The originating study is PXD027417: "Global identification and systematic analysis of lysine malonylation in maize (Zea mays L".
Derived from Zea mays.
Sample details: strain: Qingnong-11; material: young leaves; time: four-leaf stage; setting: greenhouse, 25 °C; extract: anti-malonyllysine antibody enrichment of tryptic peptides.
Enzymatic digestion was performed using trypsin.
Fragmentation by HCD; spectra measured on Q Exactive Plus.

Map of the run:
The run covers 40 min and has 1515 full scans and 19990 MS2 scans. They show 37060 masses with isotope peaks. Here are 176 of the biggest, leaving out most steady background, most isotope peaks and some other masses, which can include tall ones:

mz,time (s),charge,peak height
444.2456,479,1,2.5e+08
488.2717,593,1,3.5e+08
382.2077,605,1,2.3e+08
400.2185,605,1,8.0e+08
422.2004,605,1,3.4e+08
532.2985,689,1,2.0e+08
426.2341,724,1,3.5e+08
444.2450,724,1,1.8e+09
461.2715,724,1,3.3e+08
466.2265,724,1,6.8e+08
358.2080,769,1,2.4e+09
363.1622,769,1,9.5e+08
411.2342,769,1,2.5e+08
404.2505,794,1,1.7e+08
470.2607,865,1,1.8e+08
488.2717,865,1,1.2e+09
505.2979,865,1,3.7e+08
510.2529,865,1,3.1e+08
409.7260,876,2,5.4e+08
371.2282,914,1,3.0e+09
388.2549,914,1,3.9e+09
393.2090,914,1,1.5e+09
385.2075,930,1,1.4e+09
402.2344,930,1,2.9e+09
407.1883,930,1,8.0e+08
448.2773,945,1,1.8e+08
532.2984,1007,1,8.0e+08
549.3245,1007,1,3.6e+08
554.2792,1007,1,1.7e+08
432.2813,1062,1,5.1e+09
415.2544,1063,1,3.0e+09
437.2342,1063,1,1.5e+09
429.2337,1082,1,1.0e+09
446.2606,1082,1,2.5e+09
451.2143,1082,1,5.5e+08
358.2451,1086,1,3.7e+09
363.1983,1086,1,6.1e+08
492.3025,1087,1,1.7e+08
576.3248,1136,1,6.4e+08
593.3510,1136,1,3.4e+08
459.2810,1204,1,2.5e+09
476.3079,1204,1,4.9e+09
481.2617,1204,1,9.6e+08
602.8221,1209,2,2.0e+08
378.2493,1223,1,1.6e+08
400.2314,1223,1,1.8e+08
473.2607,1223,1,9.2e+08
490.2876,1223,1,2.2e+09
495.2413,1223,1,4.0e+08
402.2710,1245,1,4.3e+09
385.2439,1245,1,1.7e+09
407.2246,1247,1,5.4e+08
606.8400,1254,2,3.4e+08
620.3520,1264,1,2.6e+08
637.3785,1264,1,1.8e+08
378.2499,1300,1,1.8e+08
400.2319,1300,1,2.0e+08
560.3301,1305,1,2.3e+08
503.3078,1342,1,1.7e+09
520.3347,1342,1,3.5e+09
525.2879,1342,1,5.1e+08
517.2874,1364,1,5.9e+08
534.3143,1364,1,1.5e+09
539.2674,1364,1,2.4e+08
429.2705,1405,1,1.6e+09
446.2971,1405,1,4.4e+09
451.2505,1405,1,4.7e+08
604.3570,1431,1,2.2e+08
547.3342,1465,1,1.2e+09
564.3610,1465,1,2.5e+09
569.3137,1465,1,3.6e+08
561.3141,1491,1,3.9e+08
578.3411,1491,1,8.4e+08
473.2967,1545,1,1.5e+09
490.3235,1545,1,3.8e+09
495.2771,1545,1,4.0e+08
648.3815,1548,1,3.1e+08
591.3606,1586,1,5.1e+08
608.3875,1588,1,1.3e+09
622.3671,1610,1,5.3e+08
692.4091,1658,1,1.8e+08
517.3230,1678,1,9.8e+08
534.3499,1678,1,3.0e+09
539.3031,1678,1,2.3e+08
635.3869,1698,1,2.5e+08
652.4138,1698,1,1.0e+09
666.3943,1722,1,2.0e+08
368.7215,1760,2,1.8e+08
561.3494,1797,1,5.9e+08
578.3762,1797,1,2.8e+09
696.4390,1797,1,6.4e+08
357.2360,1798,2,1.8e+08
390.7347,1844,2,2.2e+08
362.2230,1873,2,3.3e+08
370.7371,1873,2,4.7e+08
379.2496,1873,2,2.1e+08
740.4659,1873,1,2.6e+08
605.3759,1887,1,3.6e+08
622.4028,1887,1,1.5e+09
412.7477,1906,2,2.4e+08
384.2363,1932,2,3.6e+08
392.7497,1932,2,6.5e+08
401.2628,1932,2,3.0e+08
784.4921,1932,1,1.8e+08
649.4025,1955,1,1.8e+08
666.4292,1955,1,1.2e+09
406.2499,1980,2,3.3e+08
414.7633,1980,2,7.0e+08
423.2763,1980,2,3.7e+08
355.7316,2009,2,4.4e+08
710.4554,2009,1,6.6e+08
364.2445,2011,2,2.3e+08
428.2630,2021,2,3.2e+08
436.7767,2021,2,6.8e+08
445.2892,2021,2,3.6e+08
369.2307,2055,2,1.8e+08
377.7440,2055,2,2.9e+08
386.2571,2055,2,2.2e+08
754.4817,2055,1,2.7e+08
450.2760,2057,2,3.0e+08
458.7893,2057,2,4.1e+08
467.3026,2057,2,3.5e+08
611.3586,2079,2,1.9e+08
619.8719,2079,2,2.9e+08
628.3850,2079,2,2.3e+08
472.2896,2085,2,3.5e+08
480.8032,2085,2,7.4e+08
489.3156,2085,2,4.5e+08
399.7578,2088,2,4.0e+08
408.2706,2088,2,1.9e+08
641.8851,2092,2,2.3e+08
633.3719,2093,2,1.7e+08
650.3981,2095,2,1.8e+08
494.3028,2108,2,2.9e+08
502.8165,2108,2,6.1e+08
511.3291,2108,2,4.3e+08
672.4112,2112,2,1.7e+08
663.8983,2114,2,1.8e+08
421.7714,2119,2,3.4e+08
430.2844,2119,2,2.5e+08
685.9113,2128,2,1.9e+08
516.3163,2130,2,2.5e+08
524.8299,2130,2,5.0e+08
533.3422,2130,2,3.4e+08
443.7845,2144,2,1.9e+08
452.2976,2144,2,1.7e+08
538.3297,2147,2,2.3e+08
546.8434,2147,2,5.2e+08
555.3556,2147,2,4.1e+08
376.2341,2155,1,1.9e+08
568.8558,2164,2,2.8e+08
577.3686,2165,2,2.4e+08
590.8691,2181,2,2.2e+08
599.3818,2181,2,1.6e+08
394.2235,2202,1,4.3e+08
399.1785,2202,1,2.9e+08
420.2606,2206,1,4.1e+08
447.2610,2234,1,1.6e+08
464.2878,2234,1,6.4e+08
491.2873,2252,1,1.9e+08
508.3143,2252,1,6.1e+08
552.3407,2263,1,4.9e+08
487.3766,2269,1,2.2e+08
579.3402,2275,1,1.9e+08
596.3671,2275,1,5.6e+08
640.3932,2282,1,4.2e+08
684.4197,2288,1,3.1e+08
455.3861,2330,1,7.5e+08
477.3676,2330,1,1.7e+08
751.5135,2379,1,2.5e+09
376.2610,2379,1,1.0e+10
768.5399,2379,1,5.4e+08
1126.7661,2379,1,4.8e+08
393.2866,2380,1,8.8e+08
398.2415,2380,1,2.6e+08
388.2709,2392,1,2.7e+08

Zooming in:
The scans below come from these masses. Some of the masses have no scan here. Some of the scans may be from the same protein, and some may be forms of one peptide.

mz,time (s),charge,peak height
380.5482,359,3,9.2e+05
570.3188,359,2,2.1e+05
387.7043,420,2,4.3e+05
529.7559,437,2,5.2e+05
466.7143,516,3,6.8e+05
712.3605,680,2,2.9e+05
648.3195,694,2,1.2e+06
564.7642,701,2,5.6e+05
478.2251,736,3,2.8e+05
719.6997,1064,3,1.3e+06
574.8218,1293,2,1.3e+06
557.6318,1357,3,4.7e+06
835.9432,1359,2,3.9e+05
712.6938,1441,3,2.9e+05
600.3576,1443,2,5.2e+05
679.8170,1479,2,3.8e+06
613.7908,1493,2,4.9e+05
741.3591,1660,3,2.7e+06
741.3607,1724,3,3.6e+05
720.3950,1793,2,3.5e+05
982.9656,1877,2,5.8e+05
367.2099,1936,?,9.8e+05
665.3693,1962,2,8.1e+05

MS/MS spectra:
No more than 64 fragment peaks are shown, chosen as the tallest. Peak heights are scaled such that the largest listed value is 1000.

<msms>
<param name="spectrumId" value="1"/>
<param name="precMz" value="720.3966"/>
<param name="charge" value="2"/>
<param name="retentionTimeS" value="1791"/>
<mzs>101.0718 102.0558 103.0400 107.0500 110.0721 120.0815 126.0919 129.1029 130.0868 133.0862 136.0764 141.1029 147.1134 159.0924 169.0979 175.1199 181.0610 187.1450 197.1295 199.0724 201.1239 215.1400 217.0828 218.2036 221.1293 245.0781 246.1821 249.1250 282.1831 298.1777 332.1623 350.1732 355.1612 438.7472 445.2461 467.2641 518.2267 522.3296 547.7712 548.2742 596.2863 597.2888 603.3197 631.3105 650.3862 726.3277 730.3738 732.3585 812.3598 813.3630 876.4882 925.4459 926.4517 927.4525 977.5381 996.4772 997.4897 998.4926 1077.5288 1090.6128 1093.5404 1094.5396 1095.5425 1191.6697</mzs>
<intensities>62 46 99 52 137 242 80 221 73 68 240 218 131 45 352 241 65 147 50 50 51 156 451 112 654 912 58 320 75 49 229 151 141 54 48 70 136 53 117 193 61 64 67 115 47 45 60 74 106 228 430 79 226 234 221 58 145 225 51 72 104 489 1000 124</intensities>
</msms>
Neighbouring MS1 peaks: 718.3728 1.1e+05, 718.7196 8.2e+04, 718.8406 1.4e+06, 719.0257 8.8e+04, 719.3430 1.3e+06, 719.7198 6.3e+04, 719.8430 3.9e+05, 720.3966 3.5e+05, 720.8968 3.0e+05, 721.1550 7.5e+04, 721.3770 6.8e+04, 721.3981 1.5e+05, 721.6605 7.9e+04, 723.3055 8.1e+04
Call: TFTLTPEQYIVK (firm)
Protein: Myosin-8 (XI-B_4, A0A3L6E2G7)
Marked peaks: 147.1134 [y1] | 246.1821 [y2] | 522.3296 [y4] | 650.3862 [y5] | 876.4882 [y7] | 438.7472 [y7²⁺] | 977.5381 [y8] | 1090.6128 [y9] | 1191.6697 [y10] | 249.1250 [b2] | 350.1732 [b3] | 129.1029 [y1-H2O] | 130.0868 [y1-NH3] | 332.1623 [b3-H2O] | 445.2461 [b4-H2O] | 221.1293 [a2] | 355.1612 [PEQ internal] | 518.2267 [PEQY internal] | 631.3105 [PEQYI internal] | 730.3738 [PEQYIV internal] | 101.0718 [imm Q] | 102.0558 [imm E] | 120.0815 [imm F] | 136.0764 [imm Y]

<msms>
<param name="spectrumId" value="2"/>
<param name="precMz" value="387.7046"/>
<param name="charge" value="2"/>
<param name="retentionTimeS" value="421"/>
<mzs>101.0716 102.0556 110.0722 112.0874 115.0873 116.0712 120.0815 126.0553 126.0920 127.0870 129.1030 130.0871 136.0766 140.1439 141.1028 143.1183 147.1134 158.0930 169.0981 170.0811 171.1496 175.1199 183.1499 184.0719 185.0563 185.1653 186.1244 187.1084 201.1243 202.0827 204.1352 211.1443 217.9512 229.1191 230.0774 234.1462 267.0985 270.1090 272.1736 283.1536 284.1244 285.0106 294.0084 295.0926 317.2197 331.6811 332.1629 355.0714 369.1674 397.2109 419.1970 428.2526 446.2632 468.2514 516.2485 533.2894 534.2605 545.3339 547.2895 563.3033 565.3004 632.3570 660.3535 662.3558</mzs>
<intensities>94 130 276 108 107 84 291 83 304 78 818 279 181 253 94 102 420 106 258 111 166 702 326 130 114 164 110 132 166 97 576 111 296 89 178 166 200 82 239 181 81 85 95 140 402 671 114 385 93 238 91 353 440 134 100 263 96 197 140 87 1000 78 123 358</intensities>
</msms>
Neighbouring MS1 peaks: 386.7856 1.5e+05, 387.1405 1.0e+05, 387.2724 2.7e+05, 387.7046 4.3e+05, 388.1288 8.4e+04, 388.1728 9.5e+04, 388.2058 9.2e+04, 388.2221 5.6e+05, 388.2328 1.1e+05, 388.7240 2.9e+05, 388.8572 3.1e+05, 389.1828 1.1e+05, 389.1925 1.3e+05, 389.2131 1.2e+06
Call: NDVELGK (firm)
Protein: Histone H2A (B6T0Q2)
Marked peaks: 147.1134 [y1] | 204.1352 [y2] | 317.2197 [y3] | 446.2632 [y4] | 545.3339 [y5] | 660.3535 [y6] | 230.0774 [b2] | 129.1030 [y1-H2O] | 130.0871 [y1-NH3] | 186.1244 [y2-H2O] | 187.1084 [y2-NH3] | 428.2526 [y4-H2O] | 202.0827 [a2] | 102.0556 [imm E]

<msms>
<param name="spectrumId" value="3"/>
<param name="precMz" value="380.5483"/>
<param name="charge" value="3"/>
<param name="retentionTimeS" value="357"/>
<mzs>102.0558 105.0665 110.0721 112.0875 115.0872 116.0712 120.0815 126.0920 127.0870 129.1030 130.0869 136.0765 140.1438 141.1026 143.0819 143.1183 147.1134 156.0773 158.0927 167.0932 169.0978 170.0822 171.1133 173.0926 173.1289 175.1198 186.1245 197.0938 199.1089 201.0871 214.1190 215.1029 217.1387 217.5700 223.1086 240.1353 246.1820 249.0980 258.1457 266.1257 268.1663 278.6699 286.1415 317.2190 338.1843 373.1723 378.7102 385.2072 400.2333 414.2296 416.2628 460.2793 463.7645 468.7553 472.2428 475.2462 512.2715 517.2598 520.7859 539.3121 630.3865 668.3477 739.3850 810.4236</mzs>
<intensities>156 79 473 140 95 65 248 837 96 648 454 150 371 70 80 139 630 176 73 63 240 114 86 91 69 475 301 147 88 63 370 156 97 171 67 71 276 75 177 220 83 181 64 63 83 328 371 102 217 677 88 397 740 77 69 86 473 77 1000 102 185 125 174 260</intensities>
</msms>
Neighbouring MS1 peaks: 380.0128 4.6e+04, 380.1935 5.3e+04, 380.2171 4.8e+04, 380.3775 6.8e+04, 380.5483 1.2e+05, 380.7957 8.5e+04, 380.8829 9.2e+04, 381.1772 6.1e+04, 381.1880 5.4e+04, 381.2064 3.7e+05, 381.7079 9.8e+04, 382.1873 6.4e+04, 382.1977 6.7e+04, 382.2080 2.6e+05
Call: VNVAAERPQR (firm)
Protein: Ribonucleoprotein, chloroplastic (ROC3_0, A0A3L6EYN3)
Marked peaks: 175.1198 [y1] | 400.2333 [y3] | 278.6699 [y4²⁺] | 378.7102 [y6²⁺] | 414.2296 [y7²⁺] | 463.7645 [y8²⁺] | 520.7859 [y9²⁺] | 214.1190 [b2] | 158.0927 [y1-NH3] | 539.3121 [y4-NH3] | 668.3477 [y5-NH3] | 739.3850 [y6-NH3] | 810.4236 [y7-NH3] | 512.2715 [y9-NH3²⁺] | 197.0938 [b2-NH3] | 186.1245 [a2] | 102.0558 [imm E] | 112.0875 [imm R-NH3]

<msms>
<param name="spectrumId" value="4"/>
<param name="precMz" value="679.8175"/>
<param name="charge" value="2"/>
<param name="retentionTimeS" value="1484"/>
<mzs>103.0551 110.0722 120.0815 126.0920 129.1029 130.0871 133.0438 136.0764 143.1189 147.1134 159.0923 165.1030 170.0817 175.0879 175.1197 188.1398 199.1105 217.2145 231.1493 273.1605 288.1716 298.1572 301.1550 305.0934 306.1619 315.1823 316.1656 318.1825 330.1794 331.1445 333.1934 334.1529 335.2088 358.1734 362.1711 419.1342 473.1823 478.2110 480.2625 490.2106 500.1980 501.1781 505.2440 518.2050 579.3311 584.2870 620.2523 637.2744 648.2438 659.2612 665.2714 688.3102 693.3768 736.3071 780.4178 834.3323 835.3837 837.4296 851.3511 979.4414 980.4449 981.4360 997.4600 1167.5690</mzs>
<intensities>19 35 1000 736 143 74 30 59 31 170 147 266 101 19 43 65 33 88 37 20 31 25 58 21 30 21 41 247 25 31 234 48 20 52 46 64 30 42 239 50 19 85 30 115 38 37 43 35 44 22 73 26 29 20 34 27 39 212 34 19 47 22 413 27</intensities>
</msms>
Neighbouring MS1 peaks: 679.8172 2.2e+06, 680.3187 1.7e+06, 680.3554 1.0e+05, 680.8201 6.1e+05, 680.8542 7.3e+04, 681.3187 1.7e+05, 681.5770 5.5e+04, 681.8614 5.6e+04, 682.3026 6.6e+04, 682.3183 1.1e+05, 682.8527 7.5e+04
Call: FK(mal)C(cam)GSNVFWK (firm)
Protein: Photosystem I reaction center subunit N, chloroplastic (PSAN, O65107)
Marked peaks: 147.1134 [y1] | 333.1934 [y2] | 480.2625 [y3] | 579.3311 [y4] | 693.3768 [y5] | 837.4296 [y7] | 997.4600 [y8] | 362.1711 [b2] | 129.1029 [y1-H2O] | 130.0871 [y1-NH3] | 315.1823 [y2-H2O] | 316.1656 [y2-NH3] | 979.4414 [y8-H2O] | 648.2438 [b5-H2O] | 301.1550 [SNV internal] | 305.0934 [C(cam)GS internal] | 306.1619 [FW-CO internal] | 334.1529 [FW internal] | 358.1734 [GSNV internal] | 419.1342 [C(cam)GSN internal] | 120.0815 [imm F] | 133.0438 [imm C(cam)] | 159.0923 [imm W]

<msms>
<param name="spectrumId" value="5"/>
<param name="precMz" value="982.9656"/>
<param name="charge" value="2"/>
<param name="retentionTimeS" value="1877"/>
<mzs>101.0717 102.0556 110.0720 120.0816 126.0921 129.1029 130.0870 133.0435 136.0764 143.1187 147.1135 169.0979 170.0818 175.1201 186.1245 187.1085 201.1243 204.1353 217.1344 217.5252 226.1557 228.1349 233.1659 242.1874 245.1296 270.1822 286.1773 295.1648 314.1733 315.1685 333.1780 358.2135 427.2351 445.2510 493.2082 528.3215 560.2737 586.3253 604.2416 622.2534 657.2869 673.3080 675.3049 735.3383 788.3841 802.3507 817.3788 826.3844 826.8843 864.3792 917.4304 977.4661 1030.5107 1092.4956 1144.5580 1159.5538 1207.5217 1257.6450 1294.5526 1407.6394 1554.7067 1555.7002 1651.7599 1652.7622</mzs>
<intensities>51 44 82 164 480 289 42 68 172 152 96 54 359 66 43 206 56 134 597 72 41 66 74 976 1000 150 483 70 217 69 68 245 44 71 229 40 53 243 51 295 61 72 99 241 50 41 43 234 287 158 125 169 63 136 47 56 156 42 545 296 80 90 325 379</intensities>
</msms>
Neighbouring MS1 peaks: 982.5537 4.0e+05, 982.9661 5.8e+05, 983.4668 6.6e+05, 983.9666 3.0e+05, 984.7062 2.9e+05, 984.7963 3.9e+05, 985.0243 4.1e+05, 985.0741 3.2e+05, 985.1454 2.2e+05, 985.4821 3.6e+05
Call: K(mal)VPFISDDLEIEC(cam)EGK (tentative) / K(mal)VPFLSDDLEIEC(cam)EGK (tentative)
Leucine and isoleucine cannot be told apart here.
Protein: Photosystem I reaction center subunit N, chloroplastic (PSAN, O65107)
Marked peaks for the leading candidate: 147.1135 [y1] | 204.1353 [y2] | 333.1780 [y3] | 493.2082 [y4] | 622.2534 [y5] | 735.3383 [y6] | 864.3792 [y7] | 977.4661 [y8] | 1092.4956 [y9] | 1207.5217 [y10] | 1294.5526 [y11] | 1407.6394 [y12] | 1554.7067 [y13] | 1651.7599 [y14] | 826.3844 [y14²⁺] | 314.1733 [b2] | 129.1029 [y1-H2O] | 130.0870 [y1-NH3] | 186.1245 [y2-H2O] | 315.1685 [y3-H2O] | 817.3788 [y14-H2O²⁺] | 187.1085 [a1] | 286.1773 [a2] | 358.2135 [PFI internal] | 445.2510 [PFIS internal] | 560.2737 [PFISD internal] | 675.3049 [PFISDD internal] | 102.0556 [imm E] | 120.0816 [imm F] | 133.0435 [imm C(cam)] | 826.8843 [y14²⁺ 13C] | 1555.7002 [y13 13C] | 1652.7622 [y14 13C]

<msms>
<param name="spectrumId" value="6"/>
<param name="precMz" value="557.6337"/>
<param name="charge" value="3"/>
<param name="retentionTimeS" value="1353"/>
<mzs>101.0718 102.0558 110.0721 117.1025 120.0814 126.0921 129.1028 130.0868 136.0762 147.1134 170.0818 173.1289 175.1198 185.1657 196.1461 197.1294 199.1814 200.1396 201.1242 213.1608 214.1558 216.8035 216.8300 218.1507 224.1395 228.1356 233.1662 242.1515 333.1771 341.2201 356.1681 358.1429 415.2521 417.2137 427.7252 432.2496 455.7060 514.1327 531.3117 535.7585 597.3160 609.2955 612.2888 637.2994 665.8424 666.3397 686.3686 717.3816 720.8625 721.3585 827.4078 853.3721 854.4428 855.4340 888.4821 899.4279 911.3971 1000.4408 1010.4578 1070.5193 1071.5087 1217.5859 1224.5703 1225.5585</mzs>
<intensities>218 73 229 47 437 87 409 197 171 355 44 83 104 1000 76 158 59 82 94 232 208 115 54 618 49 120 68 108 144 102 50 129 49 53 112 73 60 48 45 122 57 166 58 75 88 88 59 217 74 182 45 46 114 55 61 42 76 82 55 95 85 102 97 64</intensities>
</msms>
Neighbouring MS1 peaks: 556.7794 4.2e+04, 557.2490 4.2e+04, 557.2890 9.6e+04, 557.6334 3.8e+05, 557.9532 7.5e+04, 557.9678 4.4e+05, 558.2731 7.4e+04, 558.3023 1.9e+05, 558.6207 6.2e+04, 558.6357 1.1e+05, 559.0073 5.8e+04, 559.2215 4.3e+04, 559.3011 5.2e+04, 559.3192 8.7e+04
Call: LVQLFSEHGEVVDAK (firm)
Protein: Ribonucleoprotein, chloroplastic (ROC3_0, A0A3L6EYN3)
Marked peaks: 147.1134 [y1] | 218.1507 [y2] | 333.1771 [y3] | 432.2496 [y4] | 531.3117 [y5] | 717.3816 [y7] | 854.4428 [y8] | 427.7252 [y8²⁺] | 1070.5193 [y10] | 535.7585 [y10²⁺] | 1217.5859 [y11] | 609.2955 [y11²⁺] | 665.8424 [y12²⁺] | 213.1608 [b2] | 341.2201 [b3] | 129.1028 [y1-H2O] | 130.0868 [y1-NH3] | 200.1396 [y2-H2O] | 201.1242 [y2-NH3] | 720.8625 [y13-H2O²⁺] | 721.3585 [y13-NH3²⁺] | 185.1657 [a2] | 214.1558 [QL-CO internal] | 228.1356 [VQ internal] | 242.1515 [QL internal] | 101.0718 [imm Q] | 102.0558 [imm E] | 110.0721 [imm H] | 120.0814 [imm F] | 666.3397 [y12²⁺ 13C] | 855.4340 [y8 13C] | 1071.5087 [y10 13C]

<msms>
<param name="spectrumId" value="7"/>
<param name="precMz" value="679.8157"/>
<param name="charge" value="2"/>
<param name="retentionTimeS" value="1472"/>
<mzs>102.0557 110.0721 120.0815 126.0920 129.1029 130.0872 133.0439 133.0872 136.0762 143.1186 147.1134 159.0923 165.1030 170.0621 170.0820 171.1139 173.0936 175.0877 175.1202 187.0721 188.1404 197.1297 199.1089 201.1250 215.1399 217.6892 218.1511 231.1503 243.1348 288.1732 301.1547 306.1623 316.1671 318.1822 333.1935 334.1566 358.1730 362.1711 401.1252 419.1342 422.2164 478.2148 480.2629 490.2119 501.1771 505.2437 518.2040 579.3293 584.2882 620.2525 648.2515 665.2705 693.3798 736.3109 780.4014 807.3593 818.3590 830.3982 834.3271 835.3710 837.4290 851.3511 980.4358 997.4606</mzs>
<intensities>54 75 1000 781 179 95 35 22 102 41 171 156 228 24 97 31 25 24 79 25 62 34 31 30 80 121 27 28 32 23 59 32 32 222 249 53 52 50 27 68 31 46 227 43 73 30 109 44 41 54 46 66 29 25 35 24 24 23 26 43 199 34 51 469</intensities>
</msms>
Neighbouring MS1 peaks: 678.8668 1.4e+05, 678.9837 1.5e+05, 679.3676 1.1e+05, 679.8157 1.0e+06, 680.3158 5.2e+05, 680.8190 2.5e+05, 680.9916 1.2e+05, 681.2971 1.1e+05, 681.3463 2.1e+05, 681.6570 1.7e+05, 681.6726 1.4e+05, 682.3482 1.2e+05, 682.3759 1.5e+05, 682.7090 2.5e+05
Same precursor as scan 4 and at about the same time. Recurring here: that scan's b2, y1, y2, y3, y4, y5, y7 and y8.
Call: FK(mal)C(cam)GSNVFWK (firm)
Protein: Photosystem I reaction center subunit N, chloroplastic (PSAN, O65107)
Marked peaks: 147.1134 [y1] | 333.1935 [y2] | 480.2629 [y3] | 579.3293 [y4] | 693.3798 [y5] | 780.4014 [y6] | 837.4290 [y7] | 997.4606 [y8] | 362.1711 [b2] | 129.1029 [y1-H2O] | 130.0872 [y1-NH3] | 316.1671 [y2-NH3] | 980.4358 [y8-NH3] | 648.2515 [b5-H2O] | 301.1547 [SNV internal] | 306.1623 [FW-CO internal] | 334.1566 [FW internal] | 358.1730 [GSNV internal] | 419.1342 [C(cam)GSN internal] | 120.0815 [imm F] | 133.0439 [imm C(cam)] | 159.0923 [imm W]

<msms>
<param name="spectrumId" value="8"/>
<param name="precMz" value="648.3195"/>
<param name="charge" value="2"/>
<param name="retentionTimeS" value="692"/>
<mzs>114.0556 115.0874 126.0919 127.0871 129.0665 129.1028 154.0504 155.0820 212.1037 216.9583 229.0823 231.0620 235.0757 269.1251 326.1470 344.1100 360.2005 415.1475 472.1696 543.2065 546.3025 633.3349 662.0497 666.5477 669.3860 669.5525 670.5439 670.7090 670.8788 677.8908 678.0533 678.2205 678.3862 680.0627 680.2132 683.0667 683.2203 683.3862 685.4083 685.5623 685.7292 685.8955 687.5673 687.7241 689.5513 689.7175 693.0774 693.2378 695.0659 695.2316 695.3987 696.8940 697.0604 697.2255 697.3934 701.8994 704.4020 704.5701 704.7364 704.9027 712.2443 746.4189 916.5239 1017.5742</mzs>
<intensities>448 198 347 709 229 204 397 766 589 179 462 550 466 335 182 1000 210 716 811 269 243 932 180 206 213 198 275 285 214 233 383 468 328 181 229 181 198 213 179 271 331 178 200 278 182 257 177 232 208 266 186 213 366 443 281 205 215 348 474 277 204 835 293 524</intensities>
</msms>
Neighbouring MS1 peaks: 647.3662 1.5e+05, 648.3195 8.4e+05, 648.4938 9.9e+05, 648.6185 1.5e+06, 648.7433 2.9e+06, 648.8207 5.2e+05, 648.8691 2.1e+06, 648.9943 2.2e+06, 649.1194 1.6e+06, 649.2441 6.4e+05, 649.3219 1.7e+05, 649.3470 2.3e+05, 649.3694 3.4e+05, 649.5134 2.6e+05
Call: SM(ox)TK(mal)LSSVANR (good)
Protein: Protein kinase superfamily protein (ZEAMMB73_Zm00001d018499, A0A1D6HPR8)
Marked peaks: 360.2005 [y3] | 546.3025 [y5] | 633.3349 [y6] | 746.4189 [y7] | 235.0757 [b2]

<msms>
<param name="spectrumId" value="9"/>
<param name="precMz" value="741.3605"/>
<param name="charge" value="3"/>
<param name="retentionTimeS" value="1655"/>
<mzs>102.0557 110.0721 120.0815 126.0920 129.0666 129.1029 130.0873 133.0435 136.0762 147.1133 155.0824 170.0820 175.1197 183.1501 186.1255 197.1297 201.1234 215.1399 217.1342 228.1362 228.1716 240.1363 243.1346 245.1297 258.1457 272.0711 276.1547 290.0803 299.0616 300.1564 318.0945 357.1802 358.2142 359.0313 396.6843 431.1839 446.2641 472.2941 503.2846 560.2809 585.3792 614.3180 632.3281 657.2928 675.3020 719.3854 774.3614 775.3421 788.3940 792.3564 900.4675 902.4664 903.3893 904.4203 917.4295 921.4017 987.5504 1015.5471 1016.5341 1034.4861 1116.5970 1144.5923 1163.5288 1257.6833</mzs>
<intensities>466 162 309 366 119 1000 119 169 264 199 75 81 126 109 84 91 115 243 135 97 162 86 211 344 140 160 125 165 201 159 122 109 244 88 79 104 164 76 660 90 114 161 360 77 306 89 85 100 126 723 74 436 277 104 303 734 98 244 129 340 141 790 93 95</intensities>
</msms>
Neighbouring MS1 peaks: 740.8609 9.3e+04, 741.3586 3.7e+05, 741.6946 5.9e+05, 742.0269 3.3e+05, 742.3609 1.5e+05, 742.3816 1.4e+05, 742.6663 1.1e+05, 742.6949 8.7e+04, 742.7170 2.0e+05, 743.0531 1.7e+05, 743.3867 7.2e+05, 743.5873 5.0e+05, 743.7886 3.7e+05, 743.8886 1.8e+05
Call: KVPFISDDLEIEC(cam)EGK(mal)EK (tentative) / KVPFLSDDLEIEC(cam)EGK(mal)EK (tentative)
Leucine and isoleucine cannot be told apart here.
Protein: Photosystem I reaction center subunit N, chloroplastic (PSAN, O65107)
Marked peaks for the leading candidate: 147.1133 [y1] | 276.1547 [y2] | 228.1716 [b2] | 472.2941 [b4] | 585.3792 [b5] | 902.4664 [b8] | 1015.5471 [b9] | 1144.5923 [b10] | 1257.6833 [b11] | 129.1029 [y1-H2O] | 130.0873 [y1-NH3] | 258.1457 [y2-H2O] | 228.1362 [b4-NH3²⁺] | 987.5504 [a9] | 1116.5970 [a10] | 318.0945 [SDD internal] | 358.2142 [PFI internal] | 431.1839 [ISDD internal] | 560.2809 [PFISD internal] | 675.3020 [PFISDD internal] | 102.0557 [imm E] | 120.0815 [imm F] | 133.0435 [imm C(cam)] | 1016.5341 [b9 13C]

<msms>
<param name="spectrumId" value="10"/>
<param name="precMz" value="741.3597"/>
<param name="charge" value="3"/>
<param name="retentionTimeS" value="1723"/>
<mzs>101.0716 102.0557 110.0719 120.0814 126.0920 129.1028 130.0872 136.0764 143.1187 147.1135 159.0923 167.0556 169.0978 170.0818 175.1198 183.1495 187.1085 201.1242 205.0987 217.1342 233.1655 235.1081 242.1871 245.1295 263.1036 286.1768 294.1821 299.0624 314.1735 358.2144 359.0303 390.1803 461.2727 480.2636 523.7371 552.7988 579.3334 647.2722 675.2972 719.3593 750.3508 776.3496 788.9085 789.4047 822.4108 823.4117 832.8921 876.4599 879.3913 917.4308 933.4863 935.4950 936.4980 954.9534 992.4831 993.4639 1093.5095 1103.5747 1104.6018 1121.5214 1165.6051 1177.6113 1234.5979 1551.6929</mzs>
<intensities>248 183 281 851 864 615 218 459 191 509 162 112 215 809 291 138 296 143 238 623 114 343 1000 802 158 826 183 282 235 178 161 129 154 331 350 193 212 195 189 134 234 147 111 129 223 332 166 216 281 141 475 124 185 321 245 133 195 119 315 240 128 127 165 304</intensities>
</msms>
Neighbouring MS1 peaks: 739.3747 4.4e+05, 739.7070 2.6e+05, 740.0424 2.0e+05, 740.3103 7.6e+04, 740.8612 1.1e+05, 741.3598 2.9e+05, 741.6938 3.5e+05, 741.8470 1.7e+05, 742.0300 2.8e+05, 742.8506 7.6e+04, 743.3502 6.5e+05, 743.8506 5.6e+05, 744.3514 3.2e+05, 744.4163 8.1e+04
Call: K(mal)VPFISDDLEIEC(cam)EGKEK (tentative) / K(mal)VPFLSDDLEIEC(cam)EGKEK (tentative)
Leucine and isoleucine cannot be told apart here.
Protein: Photosystem I reaction center subunit N, chloroplastic (PSAN, O65107)
Marked peaks for the leading candidate: 147.1135 [y1] | 461.2727 [y4] | 750.3508 [y6] | 879.3913 [y7] | 992.4831 [y8] | 1121.5214 [y9] | 1234.5979 [y10] | 1551.6929 [y13] | 776.3496 [y13²⁺] | 832.8921 [y14²⁺] | 954.9534 [y16²⁺] | 314.1735 [b2] | 129.1028 [y1-H2O] | 130.0872 [y1-NH3] | 187.1085 [a1] | 286.1768 [a2] | 358.2144 [PFI internal] | 675.2972 [PFISDD internal] | 102.0557 [imm E] | 120.0814 [imm F]

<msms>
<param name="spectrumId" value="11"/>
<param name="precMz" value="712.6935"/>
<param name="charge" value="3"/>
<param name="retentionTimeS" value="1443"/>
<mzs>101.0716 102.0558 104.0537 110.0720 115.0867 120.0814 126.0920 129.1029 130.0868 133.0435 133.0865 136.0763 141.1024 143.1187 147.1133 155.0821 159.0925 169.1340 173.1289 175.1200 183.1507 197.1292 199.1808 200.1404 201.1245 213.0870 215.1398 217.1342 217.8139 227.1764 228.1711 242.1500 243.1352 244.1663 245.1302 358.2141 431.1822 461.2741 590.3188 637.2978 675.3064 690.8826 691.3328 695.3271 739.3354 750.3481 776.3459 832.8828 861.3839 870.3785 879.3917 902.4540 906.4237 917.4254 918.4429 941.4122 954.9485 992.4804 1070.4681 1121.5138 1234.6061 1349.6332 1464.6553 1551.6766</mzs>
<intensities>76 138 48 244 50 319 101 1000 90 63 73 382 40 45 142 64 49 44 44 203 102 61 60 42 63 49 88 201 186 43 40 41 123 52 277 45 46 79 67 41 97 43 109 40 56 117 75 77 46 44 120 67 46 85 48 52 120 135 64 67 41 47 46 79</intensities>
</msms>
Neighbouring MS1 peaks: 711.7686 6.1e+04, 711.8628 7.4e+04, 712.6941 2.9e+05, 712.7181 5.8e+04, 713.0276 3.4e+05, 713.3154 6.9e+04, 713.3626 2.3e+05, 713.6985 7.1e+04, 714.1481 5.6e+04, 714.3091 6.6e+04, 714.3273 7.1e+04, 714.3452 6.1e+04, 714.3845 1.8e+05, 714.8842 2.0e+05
Call: KVPFISDDLEIEC(cam)EGKEK (tentative) / KVPFLSDDLEIEC(cam)EGKEK (tentative)
Leucine and isoleucine cannot be told apart here.
Protein: Photosystem I reaction center subunit N, chloroplastic (PSAN, O65107)
Marked peaks for the leading candidate: 147.1133 [y1] | 461.2741 [y4] | 590.3188 [y5] | 750.3481 [y6] | 879.3917 [y7] | 992.4804 [y8] | 1121.5138 [y9] | 1234.6061 [y10] | 1349.6332 [y11] | 675.3064 [y11²⁺] | 1464.6553 [y12] | 1551.6766 [y13] | 776.3459 [y13²⁺] | 832.8828 [y14²⁺] | 906.4237 [y15²⁺] | 954.9485 [y16²⁺] | 228.1711 [b2] | 902.4540 [b8] | 129.1029 [y1-H2O] | 130.0868 [y1-NH3] | 861.3839 [y7-H2O] | 358.2141 [PFI internal] | 431.1822 [ISDD internal] | 102.0558 [imm E] | 120.0814 [imm F] | 133.0435 [imm C(cam)]

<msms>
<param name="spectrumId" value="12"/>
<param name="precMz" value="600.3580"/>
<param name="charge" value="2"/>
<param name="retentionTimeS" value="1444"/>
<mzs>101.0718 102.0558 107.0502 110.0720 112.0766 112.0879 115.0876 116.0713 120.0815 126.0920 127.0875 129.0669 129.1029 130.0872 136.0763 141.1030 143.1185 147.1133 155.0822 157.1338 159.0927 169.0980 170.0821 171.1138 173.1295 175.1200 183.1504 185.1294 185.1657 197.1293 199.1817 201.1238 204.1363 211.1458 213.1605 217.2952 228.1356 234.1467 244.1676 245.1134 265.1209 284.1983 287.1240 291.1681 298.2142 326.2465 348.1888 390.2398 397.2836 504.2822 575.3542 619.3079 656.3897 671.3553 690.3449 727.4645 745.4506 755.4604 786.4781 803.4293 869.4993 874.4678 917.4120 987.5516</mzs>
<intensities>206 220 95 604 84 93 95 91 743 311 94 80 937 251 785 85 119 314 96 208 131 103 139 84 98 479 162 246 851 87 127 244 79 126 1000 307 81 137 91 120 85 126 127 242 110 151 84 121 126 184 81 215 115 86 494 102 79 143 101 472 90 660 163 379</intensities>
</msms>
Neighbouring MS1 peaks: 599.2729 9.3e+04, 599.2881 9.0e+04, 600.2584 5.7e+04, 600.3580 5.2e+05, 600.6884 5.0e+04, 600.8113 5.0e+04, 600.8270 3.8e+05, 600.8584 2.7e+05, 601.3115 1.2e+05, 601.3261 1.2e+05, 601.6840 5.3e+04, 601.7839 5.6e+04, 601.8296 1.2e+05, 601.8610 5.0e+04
Call: VLIALADNVGSK (firm)
Protein: 4-coumarate--CoA ligase (RP-P0_1, A0A3L6E9M0)
Marked peaks: 147.1133 [y1] | 234.1467 [y2] | 291.1681 [y3] | 390.2398 [y4] | 504.2822 [y5] | 619.3079 [y6] | 690.3449 [y7] | 803.4293 [y8] | 874.4678 [y9] | 987.5516 [y10] | 213.1605 [b2] | 326.2465 [b3] | 397.2836 [b4] | 129.1029 [y1-H2O] | 130.0872 [y1-NH3] | 185.1657 [a2] | 298.2142 [LIA internal]

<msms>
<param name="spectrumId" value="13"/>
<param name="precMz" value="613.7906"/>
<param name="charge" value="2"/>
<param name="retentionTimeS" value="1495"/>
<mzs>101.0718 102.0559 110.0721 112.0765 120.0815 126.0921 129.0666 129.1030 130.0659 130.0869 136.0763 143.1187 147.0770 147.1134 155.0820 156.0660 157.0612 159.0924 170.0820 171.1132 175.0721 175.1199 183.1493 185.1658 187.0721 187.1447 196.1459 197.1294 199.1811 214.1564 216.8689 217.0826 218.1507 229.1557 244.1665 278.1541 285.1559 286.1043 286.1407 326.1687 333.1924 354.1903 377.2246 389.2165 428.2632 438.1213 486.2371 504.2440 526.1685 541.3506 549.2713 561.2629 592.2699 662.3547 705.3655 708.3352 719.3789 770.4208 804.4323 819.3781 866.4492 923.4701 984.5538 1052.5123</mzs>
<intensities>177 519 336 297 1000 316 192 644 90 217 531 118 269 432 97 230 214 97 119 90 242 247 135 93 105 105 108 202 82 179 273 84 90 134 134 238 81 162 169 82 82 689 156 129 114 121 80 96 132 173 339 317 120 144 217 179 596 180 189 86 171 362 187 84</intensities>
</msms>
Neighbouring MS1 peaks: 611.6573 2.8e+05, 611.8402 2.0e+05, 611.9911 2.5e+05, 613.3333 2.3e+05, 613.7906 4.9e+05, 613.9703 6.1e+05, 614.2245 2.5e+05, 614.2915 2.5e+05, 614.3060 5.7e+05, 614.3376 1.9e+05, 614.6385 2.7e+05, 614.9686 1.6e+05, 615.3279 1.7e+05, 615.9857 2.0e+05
Call: SSEGFGLGDVMK (firm)
Protein: Nodulin-related protein 1 (B6SR00)
Marked peaks: 147.1134 [y1] | 278.1541 [y2] | 377.2246 [y3] | 549.2713 [y5] | 662.3547 [y6] | 719.3789 [y7] | 866.4492 [y8] | 923.4701 [y9] | 1052.5123 [y10] | 175.0721 [b2] | 129.1030 [y1-H2O] | 130.0869 [y1-NH3] | 157.0612 [b2-H2O] | 286.1043 [b3-H2O] | 147.0770 [a2] | 286.1407 [LGD internal] | 102.0559 [imm E] | 120.0815 [imm F]

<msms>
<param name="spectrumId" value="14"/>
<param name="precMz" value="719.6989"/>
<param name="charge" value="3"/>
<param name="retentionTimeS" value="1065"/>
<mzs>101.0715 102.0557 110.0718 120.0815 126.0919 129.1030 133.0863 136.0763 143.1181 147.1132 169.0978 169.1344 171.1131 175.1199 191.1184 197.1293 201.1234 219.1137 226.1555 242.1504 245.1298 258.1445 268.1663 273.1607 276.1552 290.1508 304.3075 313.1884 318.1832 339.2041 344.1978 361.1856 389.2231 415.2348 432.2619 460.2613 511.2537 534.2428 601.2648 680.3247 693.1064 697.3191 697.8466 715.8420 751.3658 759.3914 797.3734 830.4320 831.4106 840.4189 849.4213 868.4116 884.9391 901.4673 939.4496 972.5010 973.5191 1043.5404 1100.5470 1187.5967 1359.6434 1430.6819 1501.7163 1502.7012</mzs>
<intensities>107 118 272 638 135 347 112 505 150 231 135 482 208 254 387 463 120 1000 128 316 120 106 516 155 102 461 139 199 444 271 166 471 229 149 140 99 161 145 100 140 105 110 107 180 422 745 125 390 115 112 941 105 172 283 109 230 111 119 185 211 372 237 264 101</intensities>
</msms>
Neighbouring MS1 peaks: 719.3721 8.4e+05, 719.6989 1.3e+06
Call: FAVAAPVAAGDSGAAAAPKEEEK (firm)
Protein: 4-coumarate--CoA ligase (RP-P0_1, A0A3L6E9M0)
Marked peaks: 147.1132 [y1] | 276.1552 [y2] | 534.2428 [y4] | 759.3914 [y6] | 830.4320 [y7] | 901.4673 [y8] | 972.5010 [y9] | 1043.5404 [y10] | 1187.5967 [y12] | 1359.6434 [y14] | 680.3247 [y14²⁺] | 1430.6819 [y15] | 715.8420 [y15²⁺] | 1501.7163 [y16] | 751.3658 [y16²⁺] | 849.4213 [y18²⁺] | 884.9391 [y19²⁺] | 219.1137 [b2] | 318.1832 [b3] | 389.2231 [b4] | 460.2613 [b5] | 129.1030 [y1-H2O] | 258.1445 [y2-H2O] | 840.4189 [y18-H2O²⁺] | 191.1184 [a2] | 432.2619 [a5] | 143.1181 [AV-CO internal] | 169.0978 [AP internal] | 169.1344 [PV-CO internal] | 171.1131 [AV internal] | 197.1293 [PV internal] | 226.1555 [PK internal] | 242.1504 [AVA internal] | 268.1663 [APV internal] | 313.1884 [AVAA internal] | 339.2041 [VAAP internal] | 511.2537 [PVAAGD internal] | 102.0557 [imm E] | 120.0815 [imm F] | 973.5191 [y9 13C] | 1502.7012 [y16 13C]

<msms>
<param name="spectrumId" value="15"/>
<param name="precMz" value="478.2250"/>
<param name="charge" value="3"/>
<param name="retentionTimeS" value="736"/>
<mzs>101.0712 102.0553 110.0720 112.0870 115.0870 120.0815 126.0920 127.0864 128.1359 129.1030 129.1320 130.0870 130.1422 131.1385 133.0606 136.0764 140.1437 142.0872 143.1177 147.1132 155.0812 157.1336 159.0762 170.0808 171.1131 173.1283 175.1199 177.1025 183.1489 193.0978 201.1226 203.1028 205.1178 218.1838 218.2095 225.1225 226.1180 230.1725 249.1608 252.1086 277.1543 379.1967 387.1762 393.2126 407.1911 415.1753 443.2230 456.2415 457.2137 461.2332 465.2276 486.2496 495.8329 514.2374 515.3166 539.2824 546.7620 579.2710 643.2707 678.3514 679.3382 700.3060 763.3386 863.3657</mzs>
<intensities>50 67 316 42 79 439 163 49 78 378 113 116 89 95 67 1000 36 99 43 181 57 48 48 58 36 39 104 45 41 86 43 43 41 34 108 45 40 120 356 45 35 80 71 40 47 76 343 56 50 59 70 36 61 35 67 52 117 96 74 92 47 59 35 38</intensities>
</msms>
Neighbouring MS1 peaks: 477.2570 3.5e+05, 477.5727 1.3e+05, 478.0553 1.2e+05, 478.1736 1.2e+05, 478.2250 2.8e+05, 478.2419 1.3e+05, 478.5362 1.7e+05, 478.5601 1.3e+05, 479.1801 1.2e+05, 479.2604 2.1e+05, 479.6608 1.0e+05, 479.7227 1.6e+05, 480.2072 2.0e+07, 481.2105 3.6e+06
Call: YIYGGHVADYM(ox)K (good)
Protein: 60S ribosomal protein L5-1 (B6TYP7)
Marked peaks: 147.1132 [y1] | 457.2137 [y3] | 643.2707 [y5] | 277.1543 [b2] | 129.1030 [y1-H2O] | 130.0870 [y1-NH3] | 393.2126 [y3-CH4SO] | 579.2710 [y5-CH4SO] | 678.3514 [y6-CH4SO] | 249.1608 [a2] | 252.1086 [GGH internal] | 415.1753 [YGGH internal] | 110.0720 [imm H] | 136.0764 [imm Y]

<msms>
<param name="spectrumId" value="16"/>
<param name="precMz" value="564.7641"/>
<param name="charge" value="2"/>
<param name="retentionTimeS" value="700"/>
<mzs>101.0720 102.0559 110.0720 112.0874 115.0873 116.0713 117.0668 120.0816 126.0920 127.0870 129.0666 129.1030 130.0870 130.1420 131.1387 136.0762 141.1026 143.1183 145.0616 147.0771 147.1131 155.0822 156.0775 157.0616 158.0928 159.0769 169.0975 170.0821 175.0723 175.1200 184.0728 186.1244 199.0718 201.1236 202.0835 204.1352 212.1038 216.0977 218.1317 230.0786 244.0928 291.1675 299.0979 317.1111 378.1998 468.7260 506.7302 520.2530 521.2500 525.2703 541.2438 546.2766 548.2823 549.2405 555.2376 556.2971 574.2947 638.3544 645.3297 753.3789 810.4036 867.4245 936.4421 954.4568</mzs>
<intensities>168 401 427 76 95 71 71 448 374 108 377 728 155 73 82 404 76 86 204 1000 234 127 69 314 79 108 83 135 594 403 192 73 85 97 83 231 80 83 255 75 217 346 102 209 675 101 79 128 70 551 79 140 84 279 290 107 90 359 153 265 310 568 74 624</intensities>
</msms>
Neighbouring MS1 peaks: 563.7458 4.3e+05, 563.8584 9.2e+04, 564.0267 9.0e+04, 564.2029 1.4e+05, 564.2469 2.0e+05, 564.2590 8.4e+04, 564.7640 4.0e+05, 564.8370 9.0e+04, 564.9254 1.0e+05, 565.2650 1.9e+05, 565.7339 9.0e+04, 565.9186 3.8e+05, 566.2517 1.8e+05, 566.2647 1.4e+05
Call: SSSGGDLFSSGK (firm)
Protein: Nodulin-related protein 1 (B6SR00)
Marked peaks: 147.1131 [y1] | 204.1352 [y2] | 291.1675 [y3] | 378.1998 [y4] | 525.2703 [y5] | 638.3544 [y6] | 753.3789 [y7] | 810.4036 [y8] | 867.4245 [y9] | 954.4568 [y10] | 521.2500 [y11²⁺] | 175.0723 [b2] | 129.1030 [y1-H2O] | 130.0870 [y1-NH3] | 186.1244 [y2-H2O] | 936.4421 [y10-H2O] | 468.7260 [y10-H2O²⁺] | 157.0616 [b2-H2O] | 244.0928 [b3-H2O] | 147.0771 [a2] | 117.0668 [SG-CO internal] | 145.0616 [SG internal] | 184.0728 [SGG-H2O internal] | 202.0835 [SGG internal] | 230.0786 [GGD internal] | 317.1111 [SGGD internal] | 120.0816 [imm F]

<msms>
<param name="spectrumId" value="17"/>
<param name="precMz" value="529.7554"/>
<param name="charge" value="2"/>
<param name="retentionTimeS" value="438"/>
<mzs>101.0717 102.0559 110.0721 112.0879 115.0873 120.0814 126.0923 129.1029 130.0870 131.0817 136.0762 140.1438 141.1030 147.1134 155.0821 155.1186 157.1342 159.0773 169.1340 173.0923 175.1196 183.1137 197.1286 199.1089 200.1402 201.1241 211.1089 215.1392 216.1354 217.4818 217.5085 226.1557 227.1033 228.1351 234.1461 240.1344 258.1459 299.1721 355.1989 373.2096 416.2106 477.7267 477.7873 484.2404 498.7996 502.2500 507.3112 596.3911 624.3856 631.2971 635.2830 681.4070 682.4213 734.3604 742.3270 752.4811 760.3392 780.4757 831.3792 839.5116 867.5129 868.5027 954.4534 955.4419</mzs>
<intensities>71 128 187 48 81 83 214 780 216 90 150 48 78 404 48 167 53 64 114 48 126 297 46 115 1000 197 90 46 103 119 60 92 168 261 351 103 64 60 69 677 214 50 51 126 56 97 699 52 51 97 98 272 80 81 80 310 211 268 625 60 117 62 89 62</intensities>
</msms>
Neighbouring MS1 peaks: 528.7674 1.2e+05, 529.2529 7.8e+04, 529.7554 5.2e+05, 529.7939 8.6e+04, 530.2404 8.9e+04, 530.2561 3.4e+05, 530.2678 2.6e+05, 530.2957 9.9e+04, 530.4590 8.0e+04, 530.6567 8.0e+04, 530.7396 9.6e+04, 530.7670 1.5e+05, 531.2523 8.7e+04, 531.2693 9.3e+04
Call: NLAEEEPEK (firm)
Protein: 60S ribosomal protein L5-1 (B6TYP7)
Marked peaks: 147.1134 [y1] | 373.2096 [y3] | 502.2500 [y4] | 631.2971 [y5] | 760.3392 [y6] | 831.3792 [y7] | 228.1351 [b2] | 299.1721 [b3] | 129.1029 [y1-H2O] | 130.0870 [y1-NH3] | 258.1459 [y2-H2O] | 355.1989 [y3-H2O] | 484.2404 [y4-H2O] | 742.3270 [y6-H2O] | 211.1089 [b2-NH3] | 200.1402 [a2] | 102.0559 [imm E]

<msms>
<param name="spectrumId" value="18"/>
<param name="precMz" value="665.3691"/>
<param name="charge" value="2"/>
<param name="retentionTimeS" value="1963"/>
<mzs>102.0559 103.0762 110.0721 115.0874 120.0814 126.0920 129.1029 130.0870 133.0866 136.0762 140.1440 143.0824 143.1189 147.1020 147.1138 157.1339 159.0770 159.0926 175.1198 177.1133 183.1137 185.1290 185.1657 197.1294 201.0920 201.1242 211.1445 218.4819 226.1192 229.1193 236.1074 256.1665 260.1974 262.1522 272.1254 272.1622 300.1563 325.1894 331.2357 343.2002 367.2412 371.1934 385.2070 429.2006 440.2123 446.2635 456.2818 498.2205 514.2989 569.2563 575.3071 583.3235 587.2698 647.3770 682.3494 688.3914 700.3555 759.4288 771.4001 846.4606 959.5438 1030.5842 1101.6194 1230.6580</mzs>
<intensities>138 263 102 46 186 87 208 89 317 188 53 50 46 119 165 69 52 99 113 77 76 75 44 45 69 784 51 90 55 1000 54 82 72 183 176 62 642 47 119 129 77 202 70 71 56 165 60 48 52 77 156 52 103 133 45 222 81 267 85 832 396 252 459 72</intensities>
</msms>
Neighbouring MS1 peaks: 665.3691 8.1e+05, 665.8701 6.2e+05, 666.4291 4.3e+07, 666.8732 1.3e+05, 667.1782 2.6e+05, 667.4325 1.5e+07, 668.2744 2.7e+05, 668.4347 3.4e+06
Call: VEAALSALEDALK (firm)
Protein: Protein containing PDZ domain a K-box domain and a TPR region (LOC103631990, A0A1D6HT76)
Marked peaks: 147.1138 [y1] | 260.1974 [y2] | 331.2357 [y3] | 446.2635 [y4] | 575.3071 [y5] | 688.3914 [y6] | 759.4288 [y7] | 846.4606 [y8] | 959.5438 [y9] | 1030.5842 [y10] | 1101.6194 [y11] | 1230.6580 [y12] | 229.1193 [b2] | 300.1563 [b3] | 371.1934 [b4] | 129.1029 [y1-H2O] | 130.0870 [y1-NH3] | 201.1242 [a2] | 272.1622 [a3] | 343.2002 [a4] | 115.0874 [AA-CO internal] | 143.0824 [AA internal] | 157.1339 [AL-CO internal] | 159.0770 [SA internal] | 185.1290 [AL internal] | 201.0920 [EA internal] | 256.1665 [AAL internal] | 272.1254 [EAA internal] | 385.2070 [EAAL internal] | 429.2006 [ALED internal] | 102.0559 [imm E]

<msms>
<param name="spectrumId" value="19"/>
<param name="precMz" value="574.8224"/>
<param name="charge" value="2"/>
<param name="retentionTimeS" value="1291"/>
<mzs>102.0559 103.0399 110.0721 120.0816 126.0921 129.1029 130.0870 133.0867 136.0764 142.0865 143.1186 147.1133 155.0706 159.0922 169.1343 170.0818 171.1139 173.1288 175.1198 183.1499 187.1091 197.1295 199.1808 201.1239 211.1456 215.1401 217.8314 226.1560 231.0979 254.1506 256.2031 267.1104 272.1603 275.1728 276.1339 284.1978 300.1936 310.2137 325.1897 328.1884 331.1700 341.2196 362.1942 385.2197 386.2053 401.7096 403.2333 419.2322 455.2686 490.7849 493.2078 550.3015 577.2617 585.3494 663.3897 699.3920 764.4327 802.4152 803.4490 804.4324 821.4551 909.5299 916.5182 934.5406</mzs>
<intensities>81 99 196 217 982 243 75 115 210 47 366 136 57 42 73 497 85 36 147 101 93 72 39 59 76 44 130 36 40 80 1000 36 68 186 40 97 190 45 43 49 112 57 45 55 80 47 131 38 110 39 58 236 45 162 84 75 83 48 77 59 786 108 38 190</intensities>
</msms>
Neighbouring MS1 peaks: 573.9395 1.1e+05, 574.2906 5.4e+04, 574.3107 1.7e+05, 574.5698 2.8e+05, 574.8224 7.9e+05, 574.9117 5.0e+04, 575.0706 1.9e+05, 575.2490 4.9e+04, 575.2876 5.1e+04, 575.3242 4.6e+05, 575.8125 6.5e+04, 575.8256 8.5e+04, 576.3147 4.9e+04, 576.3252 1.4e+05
Call: K(mal)LGTIFQGAK (firm)
Protein: DNAJ heat shock N-terminal domain-containing protein (ZEAMMB73_Zm00001d011668, A0A1D6G2W8)
Marked peaks: 147.1133 [y1] | 275.1728 [y3] | 403.2333 [y4] | 550.3015 [y5] | 663.3897 [y6] | 764.4327 [y7] | 821.4551 [y8] | 934.5406 [y9] | 328.1884 [b2] | 129.1029 [y1-H2O] | 130.0870 [y1-NH3] | 201.1239 [y2-NH3] | 385.2197 [y4-H2O] | 386.2053 [y4-NH3] | 803.4490 [y8-H2O] | 804.4324 [y8-NH3] | 187.1091 [a1] | 300.1936 [a2] | 254.1506 [LGT-H2O internal] | 272.1603 [LGT internal] | 419.2322 [GTIF internal] | 120.0816 [imm F]

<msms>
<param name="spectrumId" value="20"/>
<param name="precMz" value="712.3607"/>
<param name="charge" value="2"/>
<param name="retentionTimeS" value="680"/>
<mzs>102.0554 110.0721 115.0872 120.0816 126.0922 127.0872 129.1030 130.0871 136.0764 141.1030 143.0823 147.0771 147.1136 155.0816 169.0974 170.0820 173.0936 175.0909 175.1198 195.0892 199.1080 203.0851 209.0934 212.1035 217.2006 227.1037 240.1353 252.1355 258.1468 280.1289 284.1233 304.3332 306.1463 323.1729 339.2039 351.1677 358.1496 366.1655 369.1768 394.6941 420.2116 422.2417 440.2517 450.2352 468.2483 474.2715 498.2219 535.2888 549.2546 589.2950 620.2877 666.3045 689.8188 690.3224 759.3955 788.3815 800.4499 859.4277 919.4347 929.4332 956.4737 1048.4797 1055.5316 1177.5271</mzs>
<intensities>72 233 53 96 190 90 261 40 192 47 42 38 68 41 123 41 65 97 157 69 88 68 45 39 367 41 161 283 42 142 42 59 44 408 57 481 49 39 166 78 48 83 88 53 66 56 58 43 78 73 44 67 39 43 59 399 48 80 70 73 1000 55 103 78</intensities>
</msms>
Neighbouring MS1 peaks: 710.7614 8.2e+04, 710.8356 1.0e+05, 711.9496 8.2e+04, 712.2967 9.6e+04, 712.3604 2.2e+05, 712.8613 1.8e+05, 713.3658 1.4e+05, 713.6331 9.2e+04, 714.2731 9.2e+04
Call: EPAAVPAPAAEEGSK (firm)
Protein: Nodulin-related protein 1 (B6SR00)
Marked peaks: 147.1136 [y1] | 420.2116 [y4] | 549.2546 [y5] | 620.2877 [y6] | 788.3815 [y8] | 394.6941 [y8²⁺] | 859.4277 [y9] | 956.4737 [y10] | 227.1037 [b2] | 369.1768 [b4] | 468.2483 [b5] | 129.1030 [y1-H2O] | 130.0871 [y1-NH3] | 209.0934 [b2-H2O] | 280.1289 [b3-H2O] | 351.1677 [b4-H2O] | 450.2352 [b5-H2O] | 102.0554 [a1] | 199.1080 [a2] | 440.2517 [a5] | 115.0872 [AA-CO internal] | 141.1030 [PA-CO internal] | 143.0823 [AA internal] | 169.0974 [PA internal] | 240.1353 [PAA internal] | 339.2039 [PAAV internal] | 498.2219 [PAAEE internal]

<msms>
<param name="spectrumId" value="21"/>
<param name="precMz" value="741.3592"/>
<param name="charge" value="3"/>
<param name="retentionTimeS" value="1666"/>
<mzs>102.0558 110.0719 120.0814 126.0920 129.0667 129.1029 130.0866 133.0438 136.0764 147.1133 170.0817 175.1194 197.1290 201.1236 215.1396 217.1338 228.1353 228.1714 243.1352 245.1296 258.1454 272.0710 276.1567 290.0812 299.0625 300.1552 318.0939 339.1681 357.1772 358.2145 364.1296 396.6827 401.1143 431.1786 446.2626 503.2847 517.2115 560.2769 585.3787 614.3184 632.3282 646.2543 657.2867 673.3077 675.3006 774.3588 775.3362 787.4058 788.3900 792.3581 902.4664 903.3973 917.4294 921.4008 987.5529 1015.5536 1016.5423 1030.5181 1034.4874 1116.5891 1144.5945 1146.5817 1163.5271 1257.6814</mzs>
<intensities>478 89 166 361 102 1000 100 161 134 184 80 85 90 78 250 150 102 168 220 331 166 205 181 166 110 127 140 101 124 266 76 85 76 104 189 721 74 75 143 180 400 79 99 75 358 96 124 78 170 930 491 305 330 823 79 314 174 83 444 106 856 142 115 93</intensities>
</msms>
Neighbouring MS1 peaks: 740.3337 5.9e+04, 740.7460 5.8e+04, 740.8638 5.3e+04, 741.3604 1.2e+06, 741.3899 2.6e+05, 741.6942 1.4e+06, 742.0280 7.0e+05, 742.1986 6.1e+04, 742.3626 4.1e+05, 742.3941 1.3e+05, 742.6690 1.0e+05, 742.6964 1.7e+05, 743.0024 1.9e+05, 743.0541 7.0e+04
Call: KVPFISDDLEIEC(cam)EGK(mal)EK (tentative) / KVPFLSDDLEIEC(cam)EGK(mal)EK (tentative)
Leucine and isoleucine cannot be told apart here.
Protein: Photosystem I reaction center subunit N, chloroplastic (PSAN, O65107)
Marked peaks for the leading candidate: 147.1133 [y1] | 276.1567 [y2] | 228.1714 [b2] | 585.3787 [b5] | 902.4664 [b8] | 1015.5536 [b9] | 1144.5945 [b10] | 1257.6814 [b11] | 129.1029 [y1-H2O] | 130.0866 [y1-NH3] | 258.1454 [y2-H2O] | 228.1353 [b4-NH3²⁺] | 987.5529 [a9] | 1116.5891 [a10] | 318.0939 [SDD internal] | 358.2145 [PFI internal] | 431.1786 [ISDD internal] | 560.2769 [PFISD internal] | 675.3006 [PFISDD internal] | 102.0558 [imm E] | 120.0814 [imm F] | 133.0438 [imm C(cam)] | 1016.5423 [b9 13C]

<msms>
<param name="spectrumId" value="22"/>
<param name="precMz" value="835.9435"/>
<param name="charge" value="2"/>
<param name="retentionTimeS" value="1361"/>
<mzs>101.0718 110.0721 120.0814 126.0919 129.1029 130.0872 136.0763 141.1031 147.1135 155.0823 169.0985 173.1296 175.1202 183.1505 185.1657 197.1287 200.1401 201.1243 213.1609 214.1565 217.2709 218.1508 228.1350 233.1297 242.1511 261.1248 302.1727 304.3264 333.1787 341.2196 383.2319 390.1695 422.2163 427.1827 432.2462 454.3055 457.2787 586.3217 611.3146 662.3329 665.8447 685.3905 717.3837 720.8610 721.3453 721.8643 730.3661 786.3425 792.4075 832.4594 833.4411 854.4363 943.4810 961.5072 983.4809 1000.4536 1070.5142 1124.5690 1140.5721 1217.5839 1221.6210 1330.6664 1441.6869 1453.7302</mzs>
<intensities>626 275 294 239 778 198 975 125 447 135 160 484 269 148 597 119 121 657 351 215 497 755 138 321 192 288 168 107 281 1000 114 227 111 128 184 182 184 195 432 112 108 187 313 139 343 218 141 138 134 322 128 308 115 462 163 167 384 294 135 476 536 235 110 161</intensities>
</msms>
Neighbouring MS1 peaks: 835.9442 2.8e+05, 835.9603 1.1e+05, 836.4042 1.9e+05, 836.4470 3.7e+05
Same neutral mass as scan 6, in a different charge state and at about the same time. Recurring here: scan 6's y2, y3, y4, y7, y8, y10, y11 and y12²⁺.
Call: LVQLFSEHGEVVDAK (firm)
Protein: Ribonucleoprotein, chloroplastic (ROC3_0, A0A3L6EYN3)
Marked peaks: 147.1135 [y1] | 218.1508 [y2] | 333.1787 [y3] | 432.2462 [y4] | 717.3837 [y7] | 854.4363 [y8] | 983.4809 [y9] | 1070.5142 [y10] | 1217.5839 [y11] | 1330.6664 [y12] | 665.8447 [y12²⁺] | 213.1609 [b2] | 341.2196 [b3] | 454.3055 [b4] | 1140.5721 [b10] | 1453.7302 [b13] | 129.1029 [y1-H2O] | 130.0872 [y1-NH3] | 200.1401 [y2-H2O] | 201.1243 [y2-NH3] | 1441.6869 [y13-NH3] | 720.8610 [y13-H2O²⁺] | 1221.6210 [b11-H2O] | 611.3146 [b11-H2O²⁺] | 185.1657 [a2] | 214.1565 [QL-CO internal] | 228.1350 [VQ internal] | 242.1511 [QL internal] | 101.0718 [imm Q] | 110.0721 [imm H] | 120.0814 [imm F]

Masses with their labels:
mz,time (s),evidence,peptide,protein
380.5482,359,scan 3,VNVAAERPQR,"Ribonucleoprotein, chloroplastic (A0A3L6EYN3)"
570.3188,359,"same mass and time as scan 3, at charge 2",VNVAAERPQR,"Ribonucleoprotein, chloroplastic (A0A3L6EYN3)"
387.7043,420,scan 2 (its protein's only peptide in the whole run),NDVELGK,Histone H2A (B6T0Q2) (rests on one peptide)
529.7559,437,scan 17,NLAEEEPEK,60S ribosomal protein L5-1 (B6TYP7)
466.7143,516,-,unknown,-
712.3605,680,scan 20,EPAAVPAPAAEEGSK,Nodulin-related protein 1 (B6SR00)
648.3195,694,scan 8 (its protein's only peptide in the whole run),SM(ox)TK(mal)LSSVANR,Protein kinase superfamily protein (A0A1D6HPR8) (rests on one peptide)
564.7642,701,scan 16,SSSGGDLFSSGK,Nodulin-related protein 1 (B6SR00)
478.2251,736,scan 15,YIYGGHVADYM(ox)K,60S ribosomal protein L5-1 (B6TYP7)
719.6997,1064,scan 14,FAVAAPVAAGDSGAAAAPKEEEK,4-coumarate--CoA ligase (A0A3L6E9M0)
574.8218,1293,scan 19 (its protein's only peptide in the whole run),K(mal)LGTIFQGAK,DNAJ heat shock N-terminal domain-containing protein (A0A1D6G2W8) (rests on one peptide)
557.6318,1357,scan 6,LVQLFSEHGEVVDAK,"Ribonucleoprotein, chloroplastic (A0A3L6EYN3)"
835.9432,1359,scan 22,LVQLFSEHGEVVDAK,"Ribonucleoprotein, chloroplastic (A0A3L6EYN3)"
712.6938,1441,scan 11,KVPFISDDLEIEC(cam)EGKEK (I or L uncertain),PSAN
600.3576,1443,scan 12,VLIALADNVGSK,4-coumarate--CoA ligase (A0A3L6E9M0)
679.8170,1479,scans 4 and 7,FK(mal)C(cam)GSNVFWK,PSAN
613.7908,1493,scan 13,SSEGFGLGDVMK,Nodulin-related protein 1 (B6SR00)
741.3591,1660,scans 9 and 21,KVPFISDDLEIEC(cam)EGK(mal)EK (I or L uncertain),PSAN
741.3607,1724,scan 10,K(mal)VPFISDDLEIEC(cam)EGKEK (I or L uncertain),PSAN
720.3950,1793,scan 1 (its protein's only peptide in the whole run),TFTLTPEQYIVK,Myosin-8 (A0A3L6E2G7) (rests on one peptide)
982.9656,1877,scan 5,K(mal)VPFISDDLEIEC(cam)EGK (I or L uncertain),PSAN
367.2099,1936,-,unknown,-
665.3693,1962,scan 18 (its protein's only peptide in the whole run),VEAALSALEDALK,Protein containing PDZ domain a K-box domain and a TPR region (A0A1D6HT76) (rests on one peptide)

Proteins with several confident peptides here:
- Scans 3, 6 and 22: 2 peptides of Ribonucleoprotein, chloroplastic (ROC3_0, A0A3L6EYN3). These scans cover residues 227-241 and 304-313 of its 315 residues.
- Scans 4, 5, 7, 9, 10, 11 and 21: 3 peptides of Photosystem I reaction center subunit N, chloroplastic (PSAN, O65107). These scans cover residues 84-111 of its 112 residues.
- Scans 12 and 14: 2 peptides of 4-coumarate--CoA ligase (RP-P0_1, A0A3L6E9M0). These scans cover residues 28-39 and 278-300 of its 1418 residues.
- Scans 13, 16 and 20: 3 peptides of Nodulin-related protein 1 (B6SR00). These scans cover residues 6-17 and 109-135 of its 167 residues.
- Scans 15 and 17: 2 peptides of 60S ribosomal protein L5-1 (B6TYP7). These scans cover residues 198-218 of its 302 residues.